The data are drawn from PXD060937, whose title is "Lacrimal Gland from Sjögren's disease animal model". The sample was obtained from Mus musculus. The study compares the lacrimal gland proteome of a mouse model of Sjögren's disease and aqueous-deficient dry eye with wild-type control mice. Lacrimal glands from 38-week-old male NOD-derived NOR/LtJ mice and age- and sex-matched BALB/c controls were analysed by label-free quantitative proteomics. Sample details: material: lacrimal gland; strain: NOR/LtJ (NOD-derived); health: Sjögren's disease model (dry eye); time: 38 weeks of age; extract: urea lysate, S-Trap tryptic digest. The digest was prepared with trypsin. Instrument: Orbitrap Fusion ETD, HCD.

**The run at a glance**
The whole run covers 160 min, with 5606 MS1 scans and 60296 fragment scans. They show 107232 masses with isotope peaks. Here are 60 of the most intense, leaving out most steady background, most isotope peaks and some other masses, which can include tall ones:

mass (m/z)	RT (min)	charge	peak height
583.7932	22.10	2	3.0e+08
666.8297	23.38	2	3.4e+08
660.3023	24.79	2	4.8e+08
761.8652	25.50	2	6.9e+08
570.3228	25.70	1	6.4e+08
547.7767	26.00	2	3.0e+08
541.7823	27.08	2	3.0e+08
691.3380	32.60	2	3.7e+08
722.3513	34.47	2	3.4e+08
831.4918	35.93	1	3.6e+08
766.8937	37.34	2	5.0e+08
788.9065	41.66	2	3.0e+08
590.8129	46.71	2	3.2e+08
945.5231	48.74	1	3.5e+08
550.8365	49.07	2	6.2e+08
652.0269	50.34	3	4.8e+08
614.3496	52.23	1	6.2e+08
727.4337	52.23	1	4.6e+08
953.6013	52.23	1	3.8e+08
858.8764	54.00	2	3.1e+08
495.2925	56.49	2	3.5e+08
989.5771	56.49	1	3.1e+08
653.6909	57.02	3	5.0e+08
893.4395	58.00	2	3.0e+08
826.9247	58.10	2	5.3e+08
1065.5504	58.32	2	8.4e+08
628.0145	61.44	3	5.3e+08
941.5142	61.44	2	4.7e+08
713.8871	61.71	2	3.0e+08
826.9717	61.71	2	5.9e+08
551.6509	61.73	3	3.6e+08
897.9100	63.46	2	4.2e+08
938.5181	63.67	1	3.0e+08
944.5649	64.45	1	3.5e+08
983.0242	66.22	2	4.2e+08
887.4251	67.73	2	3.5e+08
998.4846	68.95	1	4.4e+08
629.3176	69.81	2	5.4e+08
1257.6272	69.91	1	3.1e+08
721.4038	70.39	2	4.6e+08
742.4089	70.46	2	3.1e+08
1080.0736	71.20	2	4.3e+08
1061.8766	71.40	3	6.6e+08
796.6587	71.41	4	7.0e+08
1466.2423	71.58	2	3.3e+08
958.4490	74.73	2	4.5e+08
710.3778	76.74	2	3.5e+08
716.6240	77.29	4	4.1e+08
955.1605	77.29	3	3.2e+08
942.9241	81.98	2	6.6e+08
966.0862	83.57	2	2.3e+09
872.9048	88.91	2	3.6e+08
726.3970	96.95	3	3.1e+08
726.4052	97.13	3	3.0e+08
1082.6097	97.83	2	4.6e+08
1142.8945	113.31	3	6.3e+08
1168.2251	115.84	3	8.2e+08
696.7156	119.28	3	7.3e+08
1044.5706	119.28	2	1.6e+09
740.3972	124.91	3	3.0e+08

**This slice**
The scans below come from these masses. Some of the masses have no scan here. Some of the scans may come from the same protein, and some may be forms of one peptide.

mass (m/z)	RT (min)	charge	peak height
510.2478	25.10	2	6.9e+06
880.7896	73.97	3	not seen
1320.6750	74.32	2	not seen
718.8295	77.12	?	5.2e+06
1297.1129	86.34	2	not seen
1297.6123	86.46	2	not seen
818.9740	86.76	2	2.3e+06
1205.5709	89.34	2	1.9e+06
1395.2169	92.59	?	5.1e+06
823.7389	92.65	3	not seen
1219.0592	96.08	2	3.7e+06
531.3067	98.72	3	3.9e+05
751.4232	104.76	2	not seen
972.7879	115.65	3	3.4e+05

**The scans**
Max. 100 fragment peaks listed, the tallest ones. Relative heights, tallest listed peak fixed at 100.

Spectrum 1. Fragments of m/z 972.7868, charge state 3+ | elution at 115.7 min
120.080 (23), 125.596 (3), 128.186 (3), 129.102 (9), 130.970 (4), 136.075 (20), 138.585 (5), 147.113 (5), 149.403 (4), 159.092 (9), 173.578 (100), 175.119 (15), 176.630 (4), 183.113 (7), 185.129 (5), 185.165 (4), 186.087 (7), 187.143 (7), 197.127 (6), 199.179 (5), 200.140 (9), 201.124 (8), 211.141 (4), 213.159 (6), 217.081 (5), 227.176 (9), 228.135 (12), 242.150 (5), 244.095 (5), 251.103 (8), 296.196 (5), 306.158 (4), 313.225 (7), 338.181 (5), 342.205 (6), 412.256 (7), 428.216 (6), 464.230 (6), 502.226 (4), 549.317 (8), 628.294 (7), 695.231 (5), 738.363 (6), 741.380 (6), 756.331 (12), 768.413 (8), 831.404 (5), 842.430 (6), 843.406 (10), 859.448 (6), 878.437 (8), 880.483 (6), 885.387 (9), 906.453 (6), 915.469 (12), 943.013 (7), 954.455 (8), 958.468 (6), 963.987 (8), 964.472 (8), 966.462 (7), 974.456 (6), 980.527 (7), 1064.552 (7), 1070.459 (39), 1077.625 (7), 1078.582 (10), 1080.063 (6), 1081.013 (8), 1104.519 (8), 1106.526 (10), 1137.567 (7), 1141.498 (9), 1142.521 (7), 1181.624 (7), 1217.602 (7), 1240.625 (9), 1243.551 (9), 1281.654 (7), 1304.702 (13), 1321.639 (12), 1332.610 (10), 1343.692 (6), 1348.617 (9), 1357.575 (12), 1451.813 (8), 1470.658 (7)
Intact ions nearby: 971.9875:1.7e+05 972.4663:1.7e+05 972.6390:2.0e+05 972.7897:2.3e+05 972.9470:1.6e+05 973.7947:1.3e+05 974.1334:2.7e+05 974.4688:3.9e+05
Proposed peptide: QVVIDGETC(mmts)LLDILDTAGQEEYSAMR picked at isotope +1
ID confidence: secure, 99%
Not ruled out: nothing close
Source protein: GTPase HRas (Hras, Q61411) (or a close relative)
Explained peaks: 1070.459 y9, 136.075 imm. Y, 175.119 y1, 228.135 b2, 756.331 y6, 1357.575 y12, 1332.610 b12, 885.387 y7, 200.140 a2, 1141.498 y10, 954.455 y17-NH3++, 1104.519 b10, 1470.658 y13, 966.462 precursor-H2O+++, 1217.602 b11, 342.205 internal LLD, 842.430 b8, 464.230 y4, 741.380 b7, 306.158 y2

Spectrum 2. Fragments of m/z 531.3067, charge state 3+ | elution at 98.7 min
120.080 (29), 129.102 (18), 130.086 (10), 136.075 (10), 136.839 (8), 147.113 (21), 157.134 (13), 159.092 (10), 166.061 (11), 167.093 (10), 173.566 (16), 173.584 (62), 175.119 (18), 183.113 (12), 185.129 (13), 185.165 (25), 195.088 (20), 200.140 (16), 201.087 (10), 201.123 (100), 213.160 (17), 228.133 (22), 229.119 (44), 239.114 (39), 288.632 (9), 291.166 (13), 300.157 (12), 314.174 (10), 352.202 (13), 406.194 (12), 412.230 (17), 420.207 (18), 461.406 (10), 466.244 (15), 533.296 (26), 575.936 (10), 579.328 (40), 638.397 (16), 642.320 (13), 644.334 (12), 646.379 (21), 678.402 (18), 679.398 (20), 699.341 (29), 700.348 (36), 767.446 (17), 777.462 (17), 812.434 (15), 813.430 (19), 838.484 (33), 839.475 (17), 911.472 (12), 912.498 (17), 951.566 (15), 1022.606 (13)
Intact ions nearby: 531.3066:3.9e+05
Proposed peptide: DLLVEALAEILHQK
ID confidence: secure, 99%
Not ruled out: nothing close
Source protein: Protein DOP1B (Dop1b, Q3UHQ6)
Explained peaks: 201.123 a2, 229.119 b2, 838.484 y7, 147.113 y1, 129.102 y1-H2O, 412.230 y3, 767.446 y6, 638.397 y5, 951.566 y8, 1022.606 y9, 300.157 internal VEA, 130.086 y1-NH3, 314.174 internal EAL

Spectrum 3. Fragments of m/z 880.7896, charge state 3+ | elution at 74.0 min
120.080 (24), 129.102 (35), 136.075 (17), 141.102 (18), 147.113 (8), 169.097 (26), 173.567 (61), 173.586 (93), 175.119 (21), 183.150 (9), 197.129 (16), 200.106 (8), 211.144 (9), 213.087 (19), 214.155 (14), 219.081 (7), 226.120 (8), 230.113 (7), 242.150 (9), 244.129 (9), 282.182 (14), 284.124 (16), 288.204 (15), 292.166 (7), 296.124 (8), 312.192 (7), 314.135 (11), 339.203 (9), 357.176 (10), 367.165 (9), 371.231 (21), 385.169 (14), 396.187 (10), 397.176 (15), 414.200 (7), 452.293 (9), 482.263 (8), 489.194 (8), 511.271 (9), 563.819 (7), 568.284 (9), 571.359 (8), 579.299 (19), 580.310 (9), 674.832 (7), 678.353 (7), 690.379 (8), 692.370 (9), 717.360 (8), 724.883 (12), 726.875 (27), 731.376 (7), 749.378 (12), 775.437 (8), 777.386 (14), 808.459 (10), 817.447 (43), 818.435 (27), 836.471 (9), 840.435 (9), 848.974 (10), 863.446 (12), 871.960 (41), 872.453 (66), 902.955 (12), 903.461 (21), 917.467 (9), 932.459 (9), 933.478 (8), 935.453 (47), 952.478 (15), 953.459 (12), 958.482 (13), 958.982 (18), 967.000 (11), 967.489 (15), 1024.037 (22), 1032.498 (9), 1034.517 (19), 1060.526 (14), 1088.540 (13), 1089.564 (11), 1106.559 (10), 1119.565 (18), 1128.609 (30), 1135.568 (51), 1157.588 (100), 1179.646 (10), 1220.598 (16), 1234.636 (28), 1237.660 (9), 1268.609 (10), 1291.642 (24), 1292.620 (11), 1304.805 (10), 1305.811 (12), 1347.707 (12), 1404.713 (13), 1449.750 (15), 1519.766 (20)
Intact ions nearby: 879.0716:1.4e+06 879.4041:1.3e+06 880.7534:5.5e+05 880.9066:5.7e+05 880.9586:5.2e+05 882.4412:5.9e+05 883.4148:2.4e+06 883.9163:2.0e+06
Proposed peptide: APDTPLLQGIADYKPQDGETIELR
ID confidence: secure, 99%
Not ruled out: nothing close
Source protein: Transcobalamin-2 (Tcn2, O88968)
Explained peaks: 1157.588 y10, 817.447 y7, 1128.609 y20++, 818.435 b8-H2O, 169.097 b2, 903.461 b17-H2O++, 175.119 y1, 579.299 y10++, 958.982 y17-NH3++ isotope, 141.102 a2, 136.075 imm. Y, 284.124 b3, 288.204 y2, 385.169 b4, 1060.526 y9, 958.482 y17-NH3++, 724.883 y12++, 902.955 y16++, 314.135 internal PDT, 967.000 y17++, 357.176 a4, 932.459 y8, 242.150 internal GIA, 367.165 b4-H2O, 296.124 internal PDT-H2O, 690.379 b7-H2O, 312.192 internal TPL

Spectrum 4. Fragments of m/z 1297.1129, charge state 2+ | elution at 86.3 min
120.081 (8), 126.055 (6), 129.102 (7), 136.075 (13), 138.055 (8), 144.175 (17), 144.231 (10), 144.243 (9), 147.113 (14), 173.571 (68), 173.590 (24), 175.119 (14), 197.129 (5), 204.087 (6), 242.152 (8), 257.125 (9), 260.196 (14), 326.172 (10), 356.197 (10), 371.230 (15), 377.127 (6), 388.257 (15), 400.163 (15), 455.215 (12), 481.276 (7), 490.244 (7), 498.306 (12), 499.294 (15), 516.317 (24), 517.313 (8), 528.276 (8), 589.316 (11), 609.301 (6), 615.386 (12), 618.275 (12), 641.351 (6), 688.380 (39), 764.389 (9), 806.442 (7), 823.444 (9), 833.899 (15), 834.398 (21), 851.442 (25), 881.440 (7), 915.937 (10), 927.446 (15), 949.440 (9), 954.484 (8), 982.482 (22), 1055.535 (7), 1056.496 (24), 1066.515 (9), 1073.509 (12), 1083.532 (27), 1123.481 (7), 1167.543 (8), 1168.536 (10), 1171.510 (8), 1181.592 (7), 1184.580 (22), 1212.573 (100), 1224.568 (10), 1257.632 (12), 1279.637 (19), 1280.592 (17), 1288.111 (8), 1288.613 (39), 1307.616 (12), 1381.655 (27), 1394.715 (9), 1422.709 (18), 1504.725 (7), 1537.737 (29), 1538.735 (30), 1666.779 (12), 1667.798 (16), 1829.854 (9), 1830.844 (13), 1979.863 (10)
Proposed peptide: RGFEVVYMTEPIDEYC(mmts)VQQLK
ID confidence: secure, 99%
Not ruled out: nothing close
Source protein: Heat shock protein HSP 90-beta (Hsp90ab1, P11499)
Explained peaks: 1212.573 b10, 1288.613 precursor-NH3++, 688.380 b6, 1538.735 b13 isotope, 1537.737 b13, 1381.655 y11, 1083.532 b9, 851.442 b7, 1056.496 y8, 516.317 y4, 982.482 b8, 1184.580 a10, 834.398 b14++ isotope, 1422.709 b12, 927.446 y7, 388.257 y3, 499.294 y4-NH3, 371.230 y3-NH3, 833.899 b14++, 260.196 y2, 147.113 y1, 1830.844 b15 isotope, 136.075 imm. Y, 455.215 internal EPID, 498.306 y4-H2O, 615.386 y5, 618.275 internal PIDEY, 1666.779 b14, 589.316 b5, 326.172 internal PID, 356.197 internal VQQ, 257.125 internal QQ, 1829.854 b15, 764.389 y6, 823.444 a7, 1394.715 a12, 1066.515 b9-NH3, 242.152 internal QL, 954.484 a8, 1288.111 precursor-H2O++, 1171.510 y9, 120.081 imm. F, 1055.535 a9, 129.102 y1-H2O, 490.244 b4

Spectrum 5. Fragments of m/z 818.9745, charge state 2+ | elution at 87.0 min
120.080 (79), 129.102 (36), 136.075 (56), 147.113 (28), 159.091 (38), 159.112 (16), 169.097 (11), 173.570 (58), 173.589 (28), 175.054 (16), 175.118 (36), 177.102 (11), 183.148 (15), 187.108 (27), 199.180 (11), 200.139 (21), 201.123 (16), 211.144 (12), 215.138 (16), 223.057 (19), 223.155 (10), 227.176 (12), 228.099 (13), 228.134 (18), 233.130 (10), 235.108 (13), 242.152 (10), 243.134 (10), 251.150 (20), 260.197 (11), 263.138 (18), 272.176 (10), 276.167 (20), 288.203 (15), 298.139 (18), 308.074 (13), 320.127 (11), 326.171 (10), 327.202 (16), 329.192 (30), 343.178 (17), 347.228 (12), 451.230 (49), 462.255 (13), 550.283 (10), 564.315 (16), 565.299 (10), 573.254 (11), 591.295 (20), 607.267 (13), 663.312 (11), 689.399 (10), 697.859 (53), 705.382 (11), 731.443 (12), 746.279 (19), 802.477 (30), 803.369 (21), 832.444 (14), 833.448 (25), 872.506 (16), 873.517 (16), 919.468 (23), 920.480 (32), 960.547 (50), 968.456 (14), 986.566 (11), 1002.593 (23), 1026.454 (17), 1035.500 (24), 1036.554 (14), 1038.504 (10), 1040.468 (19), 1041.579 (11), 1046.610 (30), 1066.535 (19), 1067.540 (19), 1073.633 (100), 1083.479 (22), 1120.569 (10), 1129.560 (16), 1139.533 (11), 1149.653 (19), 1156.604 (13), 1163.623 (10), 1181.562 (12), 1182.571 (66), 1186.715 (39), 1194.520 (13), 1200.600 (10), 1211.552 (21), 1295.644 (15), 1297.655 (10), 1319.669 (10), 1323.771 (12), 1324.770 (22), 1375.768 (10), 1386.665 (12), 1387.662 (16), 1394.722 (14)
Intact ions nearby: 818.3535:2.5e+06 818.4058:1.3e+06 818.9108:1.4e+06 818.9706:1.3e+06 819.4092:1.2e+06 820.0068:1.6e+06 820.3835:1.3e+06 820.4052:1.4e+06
Proposed peptide: DVVHILSAATQTLLR
ID confidence: secure, 99%
Not ruled out: nothing close
Source protein: Protein DOP1B (Dop1b, Q3UHQ6)
Explained peaks: 1073.633 y10, 960.547 y9, 451.230 b4, 1186.715 y11, 175.118 y1, 802.477 y7, 187.108 a2, 873.517 y8, 564.315 b5, 288.203 y2, 1323.771 y12, 731.443 y6
Likely interfering peptide: TC(mmts)GFDFSGALEDISK (2+), giving 147.113 y1, 308.074 b3, 347.228 y3, 462.255 y4, 591.295 y5, 832.444 y8, 919.468 y9, 1066.535 y10, 1181.562 y11

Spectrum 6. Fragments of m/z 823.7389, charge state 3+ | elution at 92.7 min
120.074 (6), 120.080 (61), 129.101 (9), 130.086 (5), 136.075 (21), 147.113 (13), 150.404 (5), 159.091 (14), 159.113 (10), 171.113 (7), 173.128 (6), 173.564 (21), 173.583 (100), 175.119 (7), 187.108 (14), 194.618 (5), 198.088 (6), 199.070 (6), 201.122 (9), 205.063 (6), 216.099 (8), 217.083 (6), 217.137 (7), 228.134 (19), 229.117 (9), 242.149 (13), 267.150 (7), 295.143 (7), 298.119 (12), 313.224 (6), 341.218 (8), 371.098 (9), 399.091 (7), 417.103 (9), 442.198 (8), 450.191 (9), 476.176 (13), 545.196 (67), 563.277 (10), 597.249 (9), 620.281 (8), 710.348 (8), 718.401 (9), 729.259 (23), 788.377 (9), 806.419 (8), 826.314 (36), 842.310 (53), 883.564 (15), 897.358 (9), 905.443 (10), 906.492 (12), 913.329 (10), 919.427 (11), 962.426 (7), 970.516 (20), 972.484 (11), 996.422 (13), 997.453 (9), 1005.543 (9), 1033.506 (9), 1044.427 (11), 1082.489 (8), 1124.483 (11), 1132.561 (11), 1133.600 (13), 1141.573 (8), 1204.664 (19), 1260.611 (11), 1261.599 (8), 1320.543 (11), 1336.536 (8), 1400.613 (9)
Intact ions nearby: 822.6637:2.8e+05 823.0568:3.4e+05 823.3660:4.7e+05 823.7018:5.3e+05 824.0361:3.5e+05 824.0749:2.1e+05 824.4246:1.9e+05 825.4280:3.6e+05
Proposed peptide: AGVLSQADYLNLVQC(mmts)ETLEDLK picked at isotope +1
ID confidence: probable, 90%
Not ruled out: nothing close
Source protein: V-type proton ATPase subunit d 1 (Atp6v0d1, P51863)
Explained peaks: 136.075 imm. Y, 228.134 b3, 996.422 y8, 147.113 y1, 1124.483 y9, 1132.561 b11, 905.443 b9, 129.101 y1-H2O, 718.401 y6, 341.218 b4, 313.224 a4, 130.086 y1-NH3

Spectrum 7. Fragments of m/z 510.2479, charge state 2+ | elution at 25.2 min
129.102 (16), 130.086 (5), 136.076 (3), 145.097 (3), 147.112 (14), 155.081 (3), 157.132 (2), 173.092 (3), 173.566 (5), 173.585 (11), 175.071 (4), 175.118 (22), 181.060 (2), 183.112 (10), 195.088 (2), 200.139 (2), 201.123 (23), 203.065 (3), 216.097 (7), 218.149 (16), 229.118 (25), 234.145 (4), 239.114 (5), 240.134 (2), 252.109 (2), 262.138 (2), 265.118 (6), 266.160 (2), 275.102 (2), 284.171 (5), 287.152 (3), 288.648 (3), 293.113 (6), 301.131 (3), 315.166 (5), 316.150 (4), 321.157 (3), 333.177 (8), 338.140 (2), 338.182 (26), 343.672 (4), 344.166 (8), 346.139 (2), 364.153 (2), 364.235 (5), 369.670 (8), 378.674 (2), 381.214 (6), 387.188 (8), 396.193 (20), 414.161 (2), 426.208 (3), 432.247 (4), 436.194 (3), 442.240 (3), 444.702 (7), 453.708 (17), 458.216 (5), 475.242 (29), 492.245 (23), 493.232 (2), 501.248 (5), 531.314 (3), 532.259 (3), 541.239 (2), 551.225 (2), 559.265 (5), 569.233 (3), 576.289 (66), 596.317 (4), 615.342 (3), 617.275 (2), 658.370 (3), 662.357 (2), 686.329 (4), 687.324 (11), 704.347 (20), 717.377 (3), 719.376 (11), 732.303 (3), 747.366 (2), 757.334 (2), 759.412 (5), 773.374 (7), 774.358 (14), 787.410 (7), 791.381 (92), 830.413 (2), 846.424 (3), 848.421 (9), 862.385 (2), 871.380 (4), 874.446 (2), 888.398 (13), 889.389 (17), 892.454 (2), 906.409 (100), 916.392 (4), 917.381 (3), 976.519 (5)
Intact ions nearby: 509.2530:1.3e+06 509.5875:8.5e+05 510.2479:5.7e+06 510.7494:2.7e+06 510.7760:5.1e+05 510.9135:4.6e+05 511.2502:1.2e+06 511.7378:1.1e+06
Proposed peptide: IDSQTHYR
ID confidence: secure, 99%
Not ruled out: nothing close
Source protein: Transmembrane emp24 domain-containing protein 3 (Tmed3, Q78IS1)
Explained peaks: 906.409 y7, 791.381 y6, 576.289 y4, 475.242 y3, 338.182 y2, 229.118 b2, 201.123 a2, 175.118 y1, 704.347 y5, 396.193 y6++, 453.708 y7++, 774.358 y6-NH3, 888.398 y7-H2O, 687.324 y5-NH3, 387.188 y6-H2O++, 344.166 y5-NH3++, 444.702 y7-H2O++, 216.097 internal SQ, 773.374 y6-H2O, 239.114 internal TH, 501.248 precursor-H2O++, 458.216 y3-NH3, 559.265 y4-NH3, 175.071 internal DS-CO, 343.672 y5-H2O++, 316.150 b3, 288.648 y4++, 203.065 internal DS, 321.157 y2-NH3, 301.131 internal HY, 136.076 imm. Y

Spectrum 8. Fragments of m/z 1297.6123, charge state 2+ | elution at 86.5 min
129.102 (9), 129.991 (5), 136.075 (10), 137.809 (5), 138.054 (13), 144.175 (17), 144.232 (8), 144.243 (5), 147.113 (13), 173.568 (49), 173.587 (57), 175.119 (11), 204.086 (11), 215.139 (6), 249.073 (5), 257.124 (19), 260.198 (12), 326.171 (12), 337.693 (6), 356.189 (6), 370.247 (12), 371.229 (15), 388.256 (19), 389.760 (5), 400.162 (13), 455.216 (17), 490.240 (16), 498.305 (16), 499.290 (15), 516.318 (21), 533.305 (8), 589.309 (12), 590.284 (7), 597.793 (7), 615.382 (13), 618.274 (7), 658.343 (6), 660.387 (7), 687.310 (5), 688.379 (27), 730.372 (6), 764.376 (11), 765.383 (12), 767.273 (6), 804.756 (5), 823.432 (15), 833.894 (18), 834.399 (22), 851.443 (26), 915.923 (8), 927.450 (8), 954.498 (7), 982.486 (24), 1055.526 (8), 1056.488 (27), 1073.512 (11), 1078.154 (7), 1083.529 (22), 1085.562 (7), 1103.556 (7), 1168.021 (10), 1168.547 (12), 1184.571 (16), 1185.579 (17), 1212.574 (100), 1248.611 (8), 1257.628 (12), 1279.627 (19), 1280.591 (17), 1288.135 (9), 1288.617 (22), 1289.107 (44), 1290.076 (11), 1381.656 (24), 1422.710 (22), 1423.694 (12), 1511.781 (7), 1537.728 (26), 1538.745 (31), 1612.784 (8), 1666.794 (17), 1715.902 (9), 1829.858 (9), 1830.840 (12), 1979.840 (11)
Proposed peptide: RGFEVVYMTEPIDEYC(mmts)VQQLK picked at isotope +1
ID confidence: secure, 99%
Not ruled out: nothing close
Source protein: Heat shock protein HSP 90-beta (Hsp90ab1, P11499)
Explained peaks: 1212.574 b10, 1056.488 y8, 688.379 b6, 1537.728 b13, 851.443 b7, 982.486 b8, 1381.656 y11, 1288.617 precursor-NH3++, 1083.529 b9, 834.399 b14++ isotope, 1422.710 b12, 516.318 y4, 388.256 y3, 257.124 internal QQ, 833.894 b14++, 455.216 internal EPID, 1666.794 b14, 490.240 b4, 498.305 y4-H2O, 499.290 y4-NH3, 371.229 y3-NH3, 147.113 y1, 615.382 y5, 326.171 internal PID, 260.198 y2, 589.309 b5, 765.383 y6 isotope, 370.247 y3-H2O, 764.376 y6, 136.075 imm. Y, 129.102 y1-H2O, 1829.858 b15, 927.450 y7, 618.274 internal PIDEY, 660.387 a6, 597.793 b10-H2O++, 767.273 internal PIDEYC(mmts), 249.073 internal C(mmts)V

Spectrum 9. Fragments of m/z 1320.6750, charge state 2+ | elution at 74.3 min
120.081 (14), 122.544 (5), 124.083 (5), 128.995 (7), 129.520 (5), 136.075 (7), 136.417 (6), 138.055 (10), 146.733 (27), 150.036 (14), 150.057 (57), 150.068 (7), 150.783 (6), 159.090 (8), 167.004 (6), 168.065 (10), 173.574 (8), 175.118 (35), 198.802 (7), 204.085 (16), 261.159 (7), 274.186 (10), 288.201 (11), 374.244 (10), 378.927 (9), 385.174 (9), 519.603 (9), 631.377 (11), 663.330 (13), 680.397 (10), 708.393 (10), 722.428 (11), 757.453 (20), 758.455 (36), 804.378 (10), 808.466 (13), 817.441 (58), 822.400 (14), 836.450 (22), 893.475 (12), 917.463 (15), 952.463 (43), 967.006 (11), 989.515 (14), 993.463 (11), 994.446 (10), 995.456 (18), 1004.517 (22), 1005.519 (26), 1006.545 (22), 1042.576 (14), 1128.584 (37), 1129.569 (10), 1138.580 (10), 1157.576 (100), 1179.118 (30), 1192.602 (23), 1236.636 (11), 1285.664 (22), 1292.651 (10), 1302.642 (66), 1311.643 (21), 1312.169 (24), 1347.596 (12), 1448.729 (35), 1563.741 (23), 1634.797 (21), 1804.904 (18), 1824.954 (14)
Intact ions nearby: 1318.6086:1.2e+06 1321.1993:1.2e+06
Same neutral mass as scan 3, at another charge and at about the same time. The peaks in common include scan 3's b4, y1, y2, y7, y10, y17++ and y20++.
Proposed peptide: APDTPLLQGIADYKPQDGETIELR
ID confidence: secure, 99%
Not ruled out: nothing close
Source protein: Transcobalamin-2 (Tcn2, O88968)
Explained peaks: 1157.576 y10, 817.441 y7, 1128.584 y20++, 1448.729 y12, 175.118 y1, 1179.118 y21++, 1312.169 precursor-NH3++, 1192.602 b12, 1563.741 y13, 1285.664 y11, 836.450 b8, 1006.545 b10, 1634.797 y14, 1804.904 y16, 989.515 b10-NH3, 893.475 b9, 1236.636 y22++, 631.377 y5, 967.006 y17++, 288.201 y2, 708.393 b7, 680.397 a7, 385.174 b4, 136.075 imm. Y

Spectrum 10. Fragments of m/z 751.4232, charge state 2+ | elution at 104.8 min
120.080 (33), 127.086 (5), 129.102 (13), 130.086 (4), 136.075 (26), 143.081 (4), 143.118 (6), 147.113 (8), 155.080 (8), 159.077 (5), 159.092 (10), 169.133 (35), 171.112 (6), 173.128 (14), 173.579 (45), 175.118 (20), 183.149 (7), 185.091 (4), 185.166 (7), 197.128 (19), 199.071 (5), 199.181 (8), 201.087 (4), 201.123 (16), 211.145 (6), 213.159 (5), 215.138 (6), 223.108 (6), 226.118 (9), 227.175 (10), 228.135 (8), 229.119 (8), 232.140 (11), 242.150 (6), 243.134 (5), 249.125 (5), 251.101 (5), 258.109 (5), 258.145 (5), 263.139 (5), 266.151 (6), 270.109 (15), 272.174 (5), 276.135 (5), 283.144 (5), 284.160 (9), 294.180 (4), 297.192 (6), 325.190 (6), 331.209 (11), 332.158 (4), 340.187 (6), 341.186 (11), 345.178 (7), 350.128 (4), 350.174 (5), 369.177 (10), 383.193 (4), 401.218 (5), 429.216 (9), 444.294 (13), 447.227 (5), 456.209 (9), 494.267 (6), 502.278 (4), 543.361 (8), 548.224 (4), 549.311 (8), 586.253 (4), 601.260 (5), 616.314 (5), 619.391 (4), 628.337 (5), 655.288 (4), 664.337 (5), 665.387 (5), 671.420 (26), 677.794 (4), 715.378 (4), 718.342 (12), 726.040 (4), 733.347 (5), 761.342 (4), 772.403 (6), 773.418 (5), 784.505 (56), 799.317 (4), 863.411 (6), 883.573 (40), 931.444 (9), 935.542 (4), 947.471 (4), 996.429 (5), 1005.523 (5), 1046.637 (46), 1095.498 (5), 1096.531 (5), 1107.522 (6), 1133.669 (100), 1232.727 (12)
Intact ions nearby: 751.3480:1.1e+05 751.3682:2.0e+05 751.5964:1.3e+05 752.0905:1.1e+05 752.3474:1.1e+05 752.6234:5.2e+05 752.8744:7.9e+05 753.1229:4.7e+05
Proposed peptide: GDPVSYVLQVLVGR
ID confidence: secure, 99%
Not ruled out: nothing close
Source protein: Fibronectin type III domain-containing protein 3B (Fndc3b, Q6NWW9)
Explained peaks: 1133.669 y10, 784.505 y7, 1046.637 y9, 883.573 y8, 169.133 internal PV-CO, 671.420 y6, 136.075 imm. Y, 175.118 y1, 197.128 internal PV, 270.109 b3, 444.294 y4, 1232.727 y11, 718.342 b7, 331.209 y3, 232.140 y2, 369.177 b4, 284.160 internal PVS, 456.209 b5, 543.361 y5, 228.135 internal QV, 185.166 internal VL-CO, 242.150 internal LQ, 223.108 internal SY-CO, 266.151 internal PVS-H2O, 350.174 internal VSY, 601.260 b6-H2O, 447.227 internal PVSY, 213.159 internal VL, 251.101 internal SY, 263.139 internal YV, 332.158 internal VSY-H2O

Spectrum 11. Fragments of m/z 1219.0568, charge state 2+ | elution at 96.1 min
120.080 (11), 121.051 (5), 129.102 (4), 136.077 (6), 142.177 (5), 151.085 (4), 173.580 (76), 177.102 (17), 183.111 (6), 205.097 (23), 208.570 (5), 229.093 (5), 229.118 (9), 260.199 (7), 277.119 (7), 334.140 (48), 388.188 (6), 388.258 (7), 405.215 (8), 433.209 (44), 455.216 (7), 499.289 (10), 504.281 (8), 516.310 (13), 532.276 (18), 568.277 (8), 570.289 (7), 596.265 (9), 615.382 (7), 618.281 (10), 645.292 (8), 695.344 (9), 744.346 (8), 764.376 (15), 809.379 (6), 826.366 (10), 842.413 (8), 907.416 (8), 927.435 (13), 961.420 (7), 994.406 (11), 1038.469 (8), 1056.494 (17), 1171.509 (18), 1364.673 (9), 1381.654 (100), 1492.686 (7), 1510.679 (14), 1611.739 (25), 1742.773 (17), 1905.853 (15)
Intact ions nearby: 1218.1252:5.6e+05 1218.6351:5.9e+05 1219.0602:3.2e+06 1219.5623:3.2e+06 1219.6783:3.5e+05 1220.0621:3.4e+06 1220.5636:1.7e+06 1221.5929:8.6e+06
Compared with scan 4, this peptide measures about 156.11 Da lighter. Recurring here: scan 4's y2, y3, y4, y5, y6, y8 and y9. Shifted by that mass: that scan's b4 to 334.140 (b3 here), b5 to 433.209 (b4 here), b6 to 532.276 (b5 here), b7 to 695.344 (b6 here), b8 to 826.366 (b7 here).
Proposed peptide: GFEVVYMTEPIDEYC(mmts)VQQLK
ID confidence: secure, 99%
Not ruled out: nothing close
Source protein: Heat shock protein HSP 90-beta (Hsp90ab1, P11499)
Explained peaks: 1381.654 b12, 334.140 b3, 433.209 b4, 1611.739 y13, 205.097 b2, 532.276 b5, 1171.509 y9, 1742.773 y14, 177.102 a2, 1056.494 y8, 764.376 y6, 1905.853 y15, 1510.679 b13, 516.310 y4, 927.435 b8, 120.080 imm. F, 826.366 b7, 499.289 y4-NH3, 618.281 internal PIDEY, 229.118 internal EV, 695.344 b6, 405.215 a4, 504.281 a5, 1038.469 b9-H2O, 388.258 y3, 277.119 internal FE, 615.382 y5, 1492.686 b13-H2O, 260.199 y2, 455.216 internal EPID, 136.077 imm. Y, 129.102 y1-H2O

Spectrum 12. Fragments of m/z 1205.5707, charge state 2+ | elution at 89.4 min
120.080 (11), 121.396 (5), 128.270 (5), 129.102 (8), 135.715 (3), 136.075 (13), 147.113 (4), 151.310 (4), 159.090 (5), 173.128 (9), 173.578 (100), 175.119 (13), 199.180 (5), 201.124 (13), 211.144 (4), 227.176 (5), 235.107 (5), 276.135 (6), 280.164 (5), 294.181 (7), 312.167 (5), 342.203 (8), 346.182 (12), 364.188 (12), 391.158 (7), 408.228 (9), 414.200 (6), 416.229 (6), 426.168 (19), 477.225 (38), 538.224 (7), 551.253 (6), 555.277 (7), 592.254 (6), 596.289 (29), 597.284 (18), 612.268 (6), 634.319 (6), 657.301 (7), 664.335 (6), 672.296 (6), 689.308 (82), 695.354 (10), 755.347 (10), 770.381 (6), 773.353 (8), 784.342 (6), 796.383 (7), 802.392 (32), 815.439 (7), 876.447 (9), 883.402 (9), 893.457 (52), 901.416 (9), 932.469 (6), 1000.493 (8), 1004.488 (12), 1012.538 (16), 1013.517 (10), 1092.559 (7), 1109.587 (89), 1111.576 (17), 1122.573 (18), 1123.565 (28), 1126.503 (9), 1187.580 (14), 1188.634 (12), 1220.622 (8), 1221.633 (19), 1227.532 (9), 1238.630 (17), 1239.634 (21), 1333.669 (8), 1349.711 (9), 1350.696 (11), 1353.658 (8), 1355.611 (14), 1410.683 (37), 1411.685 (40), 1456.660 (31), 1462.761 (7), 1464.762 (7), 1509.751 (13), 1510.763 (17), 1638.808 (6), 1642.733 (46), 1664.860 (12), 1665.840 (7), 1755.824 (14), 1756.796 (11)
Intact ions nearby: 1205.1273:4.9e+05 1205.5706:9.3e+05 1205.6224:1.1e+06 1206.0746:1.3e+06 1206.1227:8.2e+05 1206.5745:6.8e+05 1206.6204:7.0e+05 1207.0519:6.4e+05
Proposed peptide: TVYFDFQVGDEPPILPDMGNR
ID confidence: secure, 99%
Not ruled out: nothing close
Source protein: Transmembrane emp24 domain-containing protein 3 (Tmed3, Q78IS1)
Explained peaks: 1109.587 y10, 689.308 y6, 1411.685 y13 isotope, 477.225 y4, 1410.683 y13, 802.392 y7, 1239.634 y11 isotope, 426.168 internal YFD, 1510.763 y14 isotope, 1238.630 y11, 1012.538 y9, 1509.751 y14, 136.075 imm. Y, 175.119 y1, 201.124 b2, 364.188 b3, 346.182 y3, 120.080 imm. F, 755.347 b6-H2O, 901.416 b7, 173.128 a2, 883.402 b7-H2O, 1220.622 y11-H2O, 1000.493 b8, 773.353 b6, 1353.658 y12, 1092.559 y10-NH3, 592.254 y5
Likely interfering peptide: LLDFGSLSNLQVTQPTVGMNFK (2+), giving 147.113 y1, 227.176 b2, 294.181 y2, 342.203 b3, 408.228 y3, 596.289 y5, 695.354 y6, 893.457 y8, 1122.573 y10, 1188.634 b11, 1221.633 y11

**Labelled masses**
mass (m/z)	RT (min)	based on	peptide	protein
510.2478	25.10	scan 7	IDSQTHYR	Tmed3
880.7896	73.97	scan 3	APDTPLLQGIADYKPQDGETIELR	Tcn2
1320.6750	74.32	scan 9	APDTPLLQGIADYKPQDGETIELR	Tcn2
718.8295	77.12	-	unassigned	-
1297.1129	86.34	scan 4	RGFEVVYMTEPIDEYC(mmts)VQQLK	Hsp90ab1
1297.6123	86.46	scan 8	RGFEVVYMTEPIDEYC(mmts)VQQLK picked at isotope +1	Hsp90ab1
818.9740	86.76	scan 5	DVVHILSAATQTLLR	Dop1b
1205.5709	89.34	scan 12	TVYFDFQVGDEPPILPDMGNR	Tmed3
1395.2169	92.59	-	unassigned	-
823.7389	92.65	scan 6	AGVLSQADYLNLVQC(mmts)ETLEDLK picked at isotope +1	Atp6v0d1
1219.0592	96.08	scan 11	GFEVVYMTEPIDEYC(mmts)VQQLK	Hsp90ab1
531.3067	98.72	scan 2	DLLVEALAEILHQK	Dop1b
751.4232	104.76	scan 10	GDPVSYVLQVLVGR	Fndc3b
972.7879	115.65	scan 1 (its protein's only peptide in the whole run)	QVVIDGETC(mmts)LLDILDTAGQEEYSAMR picked at isotope +1	Hras (or a close relative) (rests on one peptide)

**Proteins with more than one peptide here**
- Scans 2 and 5: 2 peptides of Protein DOP1B (Dop1b, Q3UHQ6). These scans cover residues 273-287 and 334-347 of its 2295 residues.
- Scans 4, 8 and 11: 2 peptides of Heat shock protein HSP 90-beta (Hsp90ab1, P11499). These scans cover residues 506-526 of its 724 residues.
- Scans 7 and 12: 2 peptides of Transmembrane emp24 domain-containing protein 3 (Tmed3, Q78IS1). These scans cover residues 117-137 and 159-166 of its 221 residues.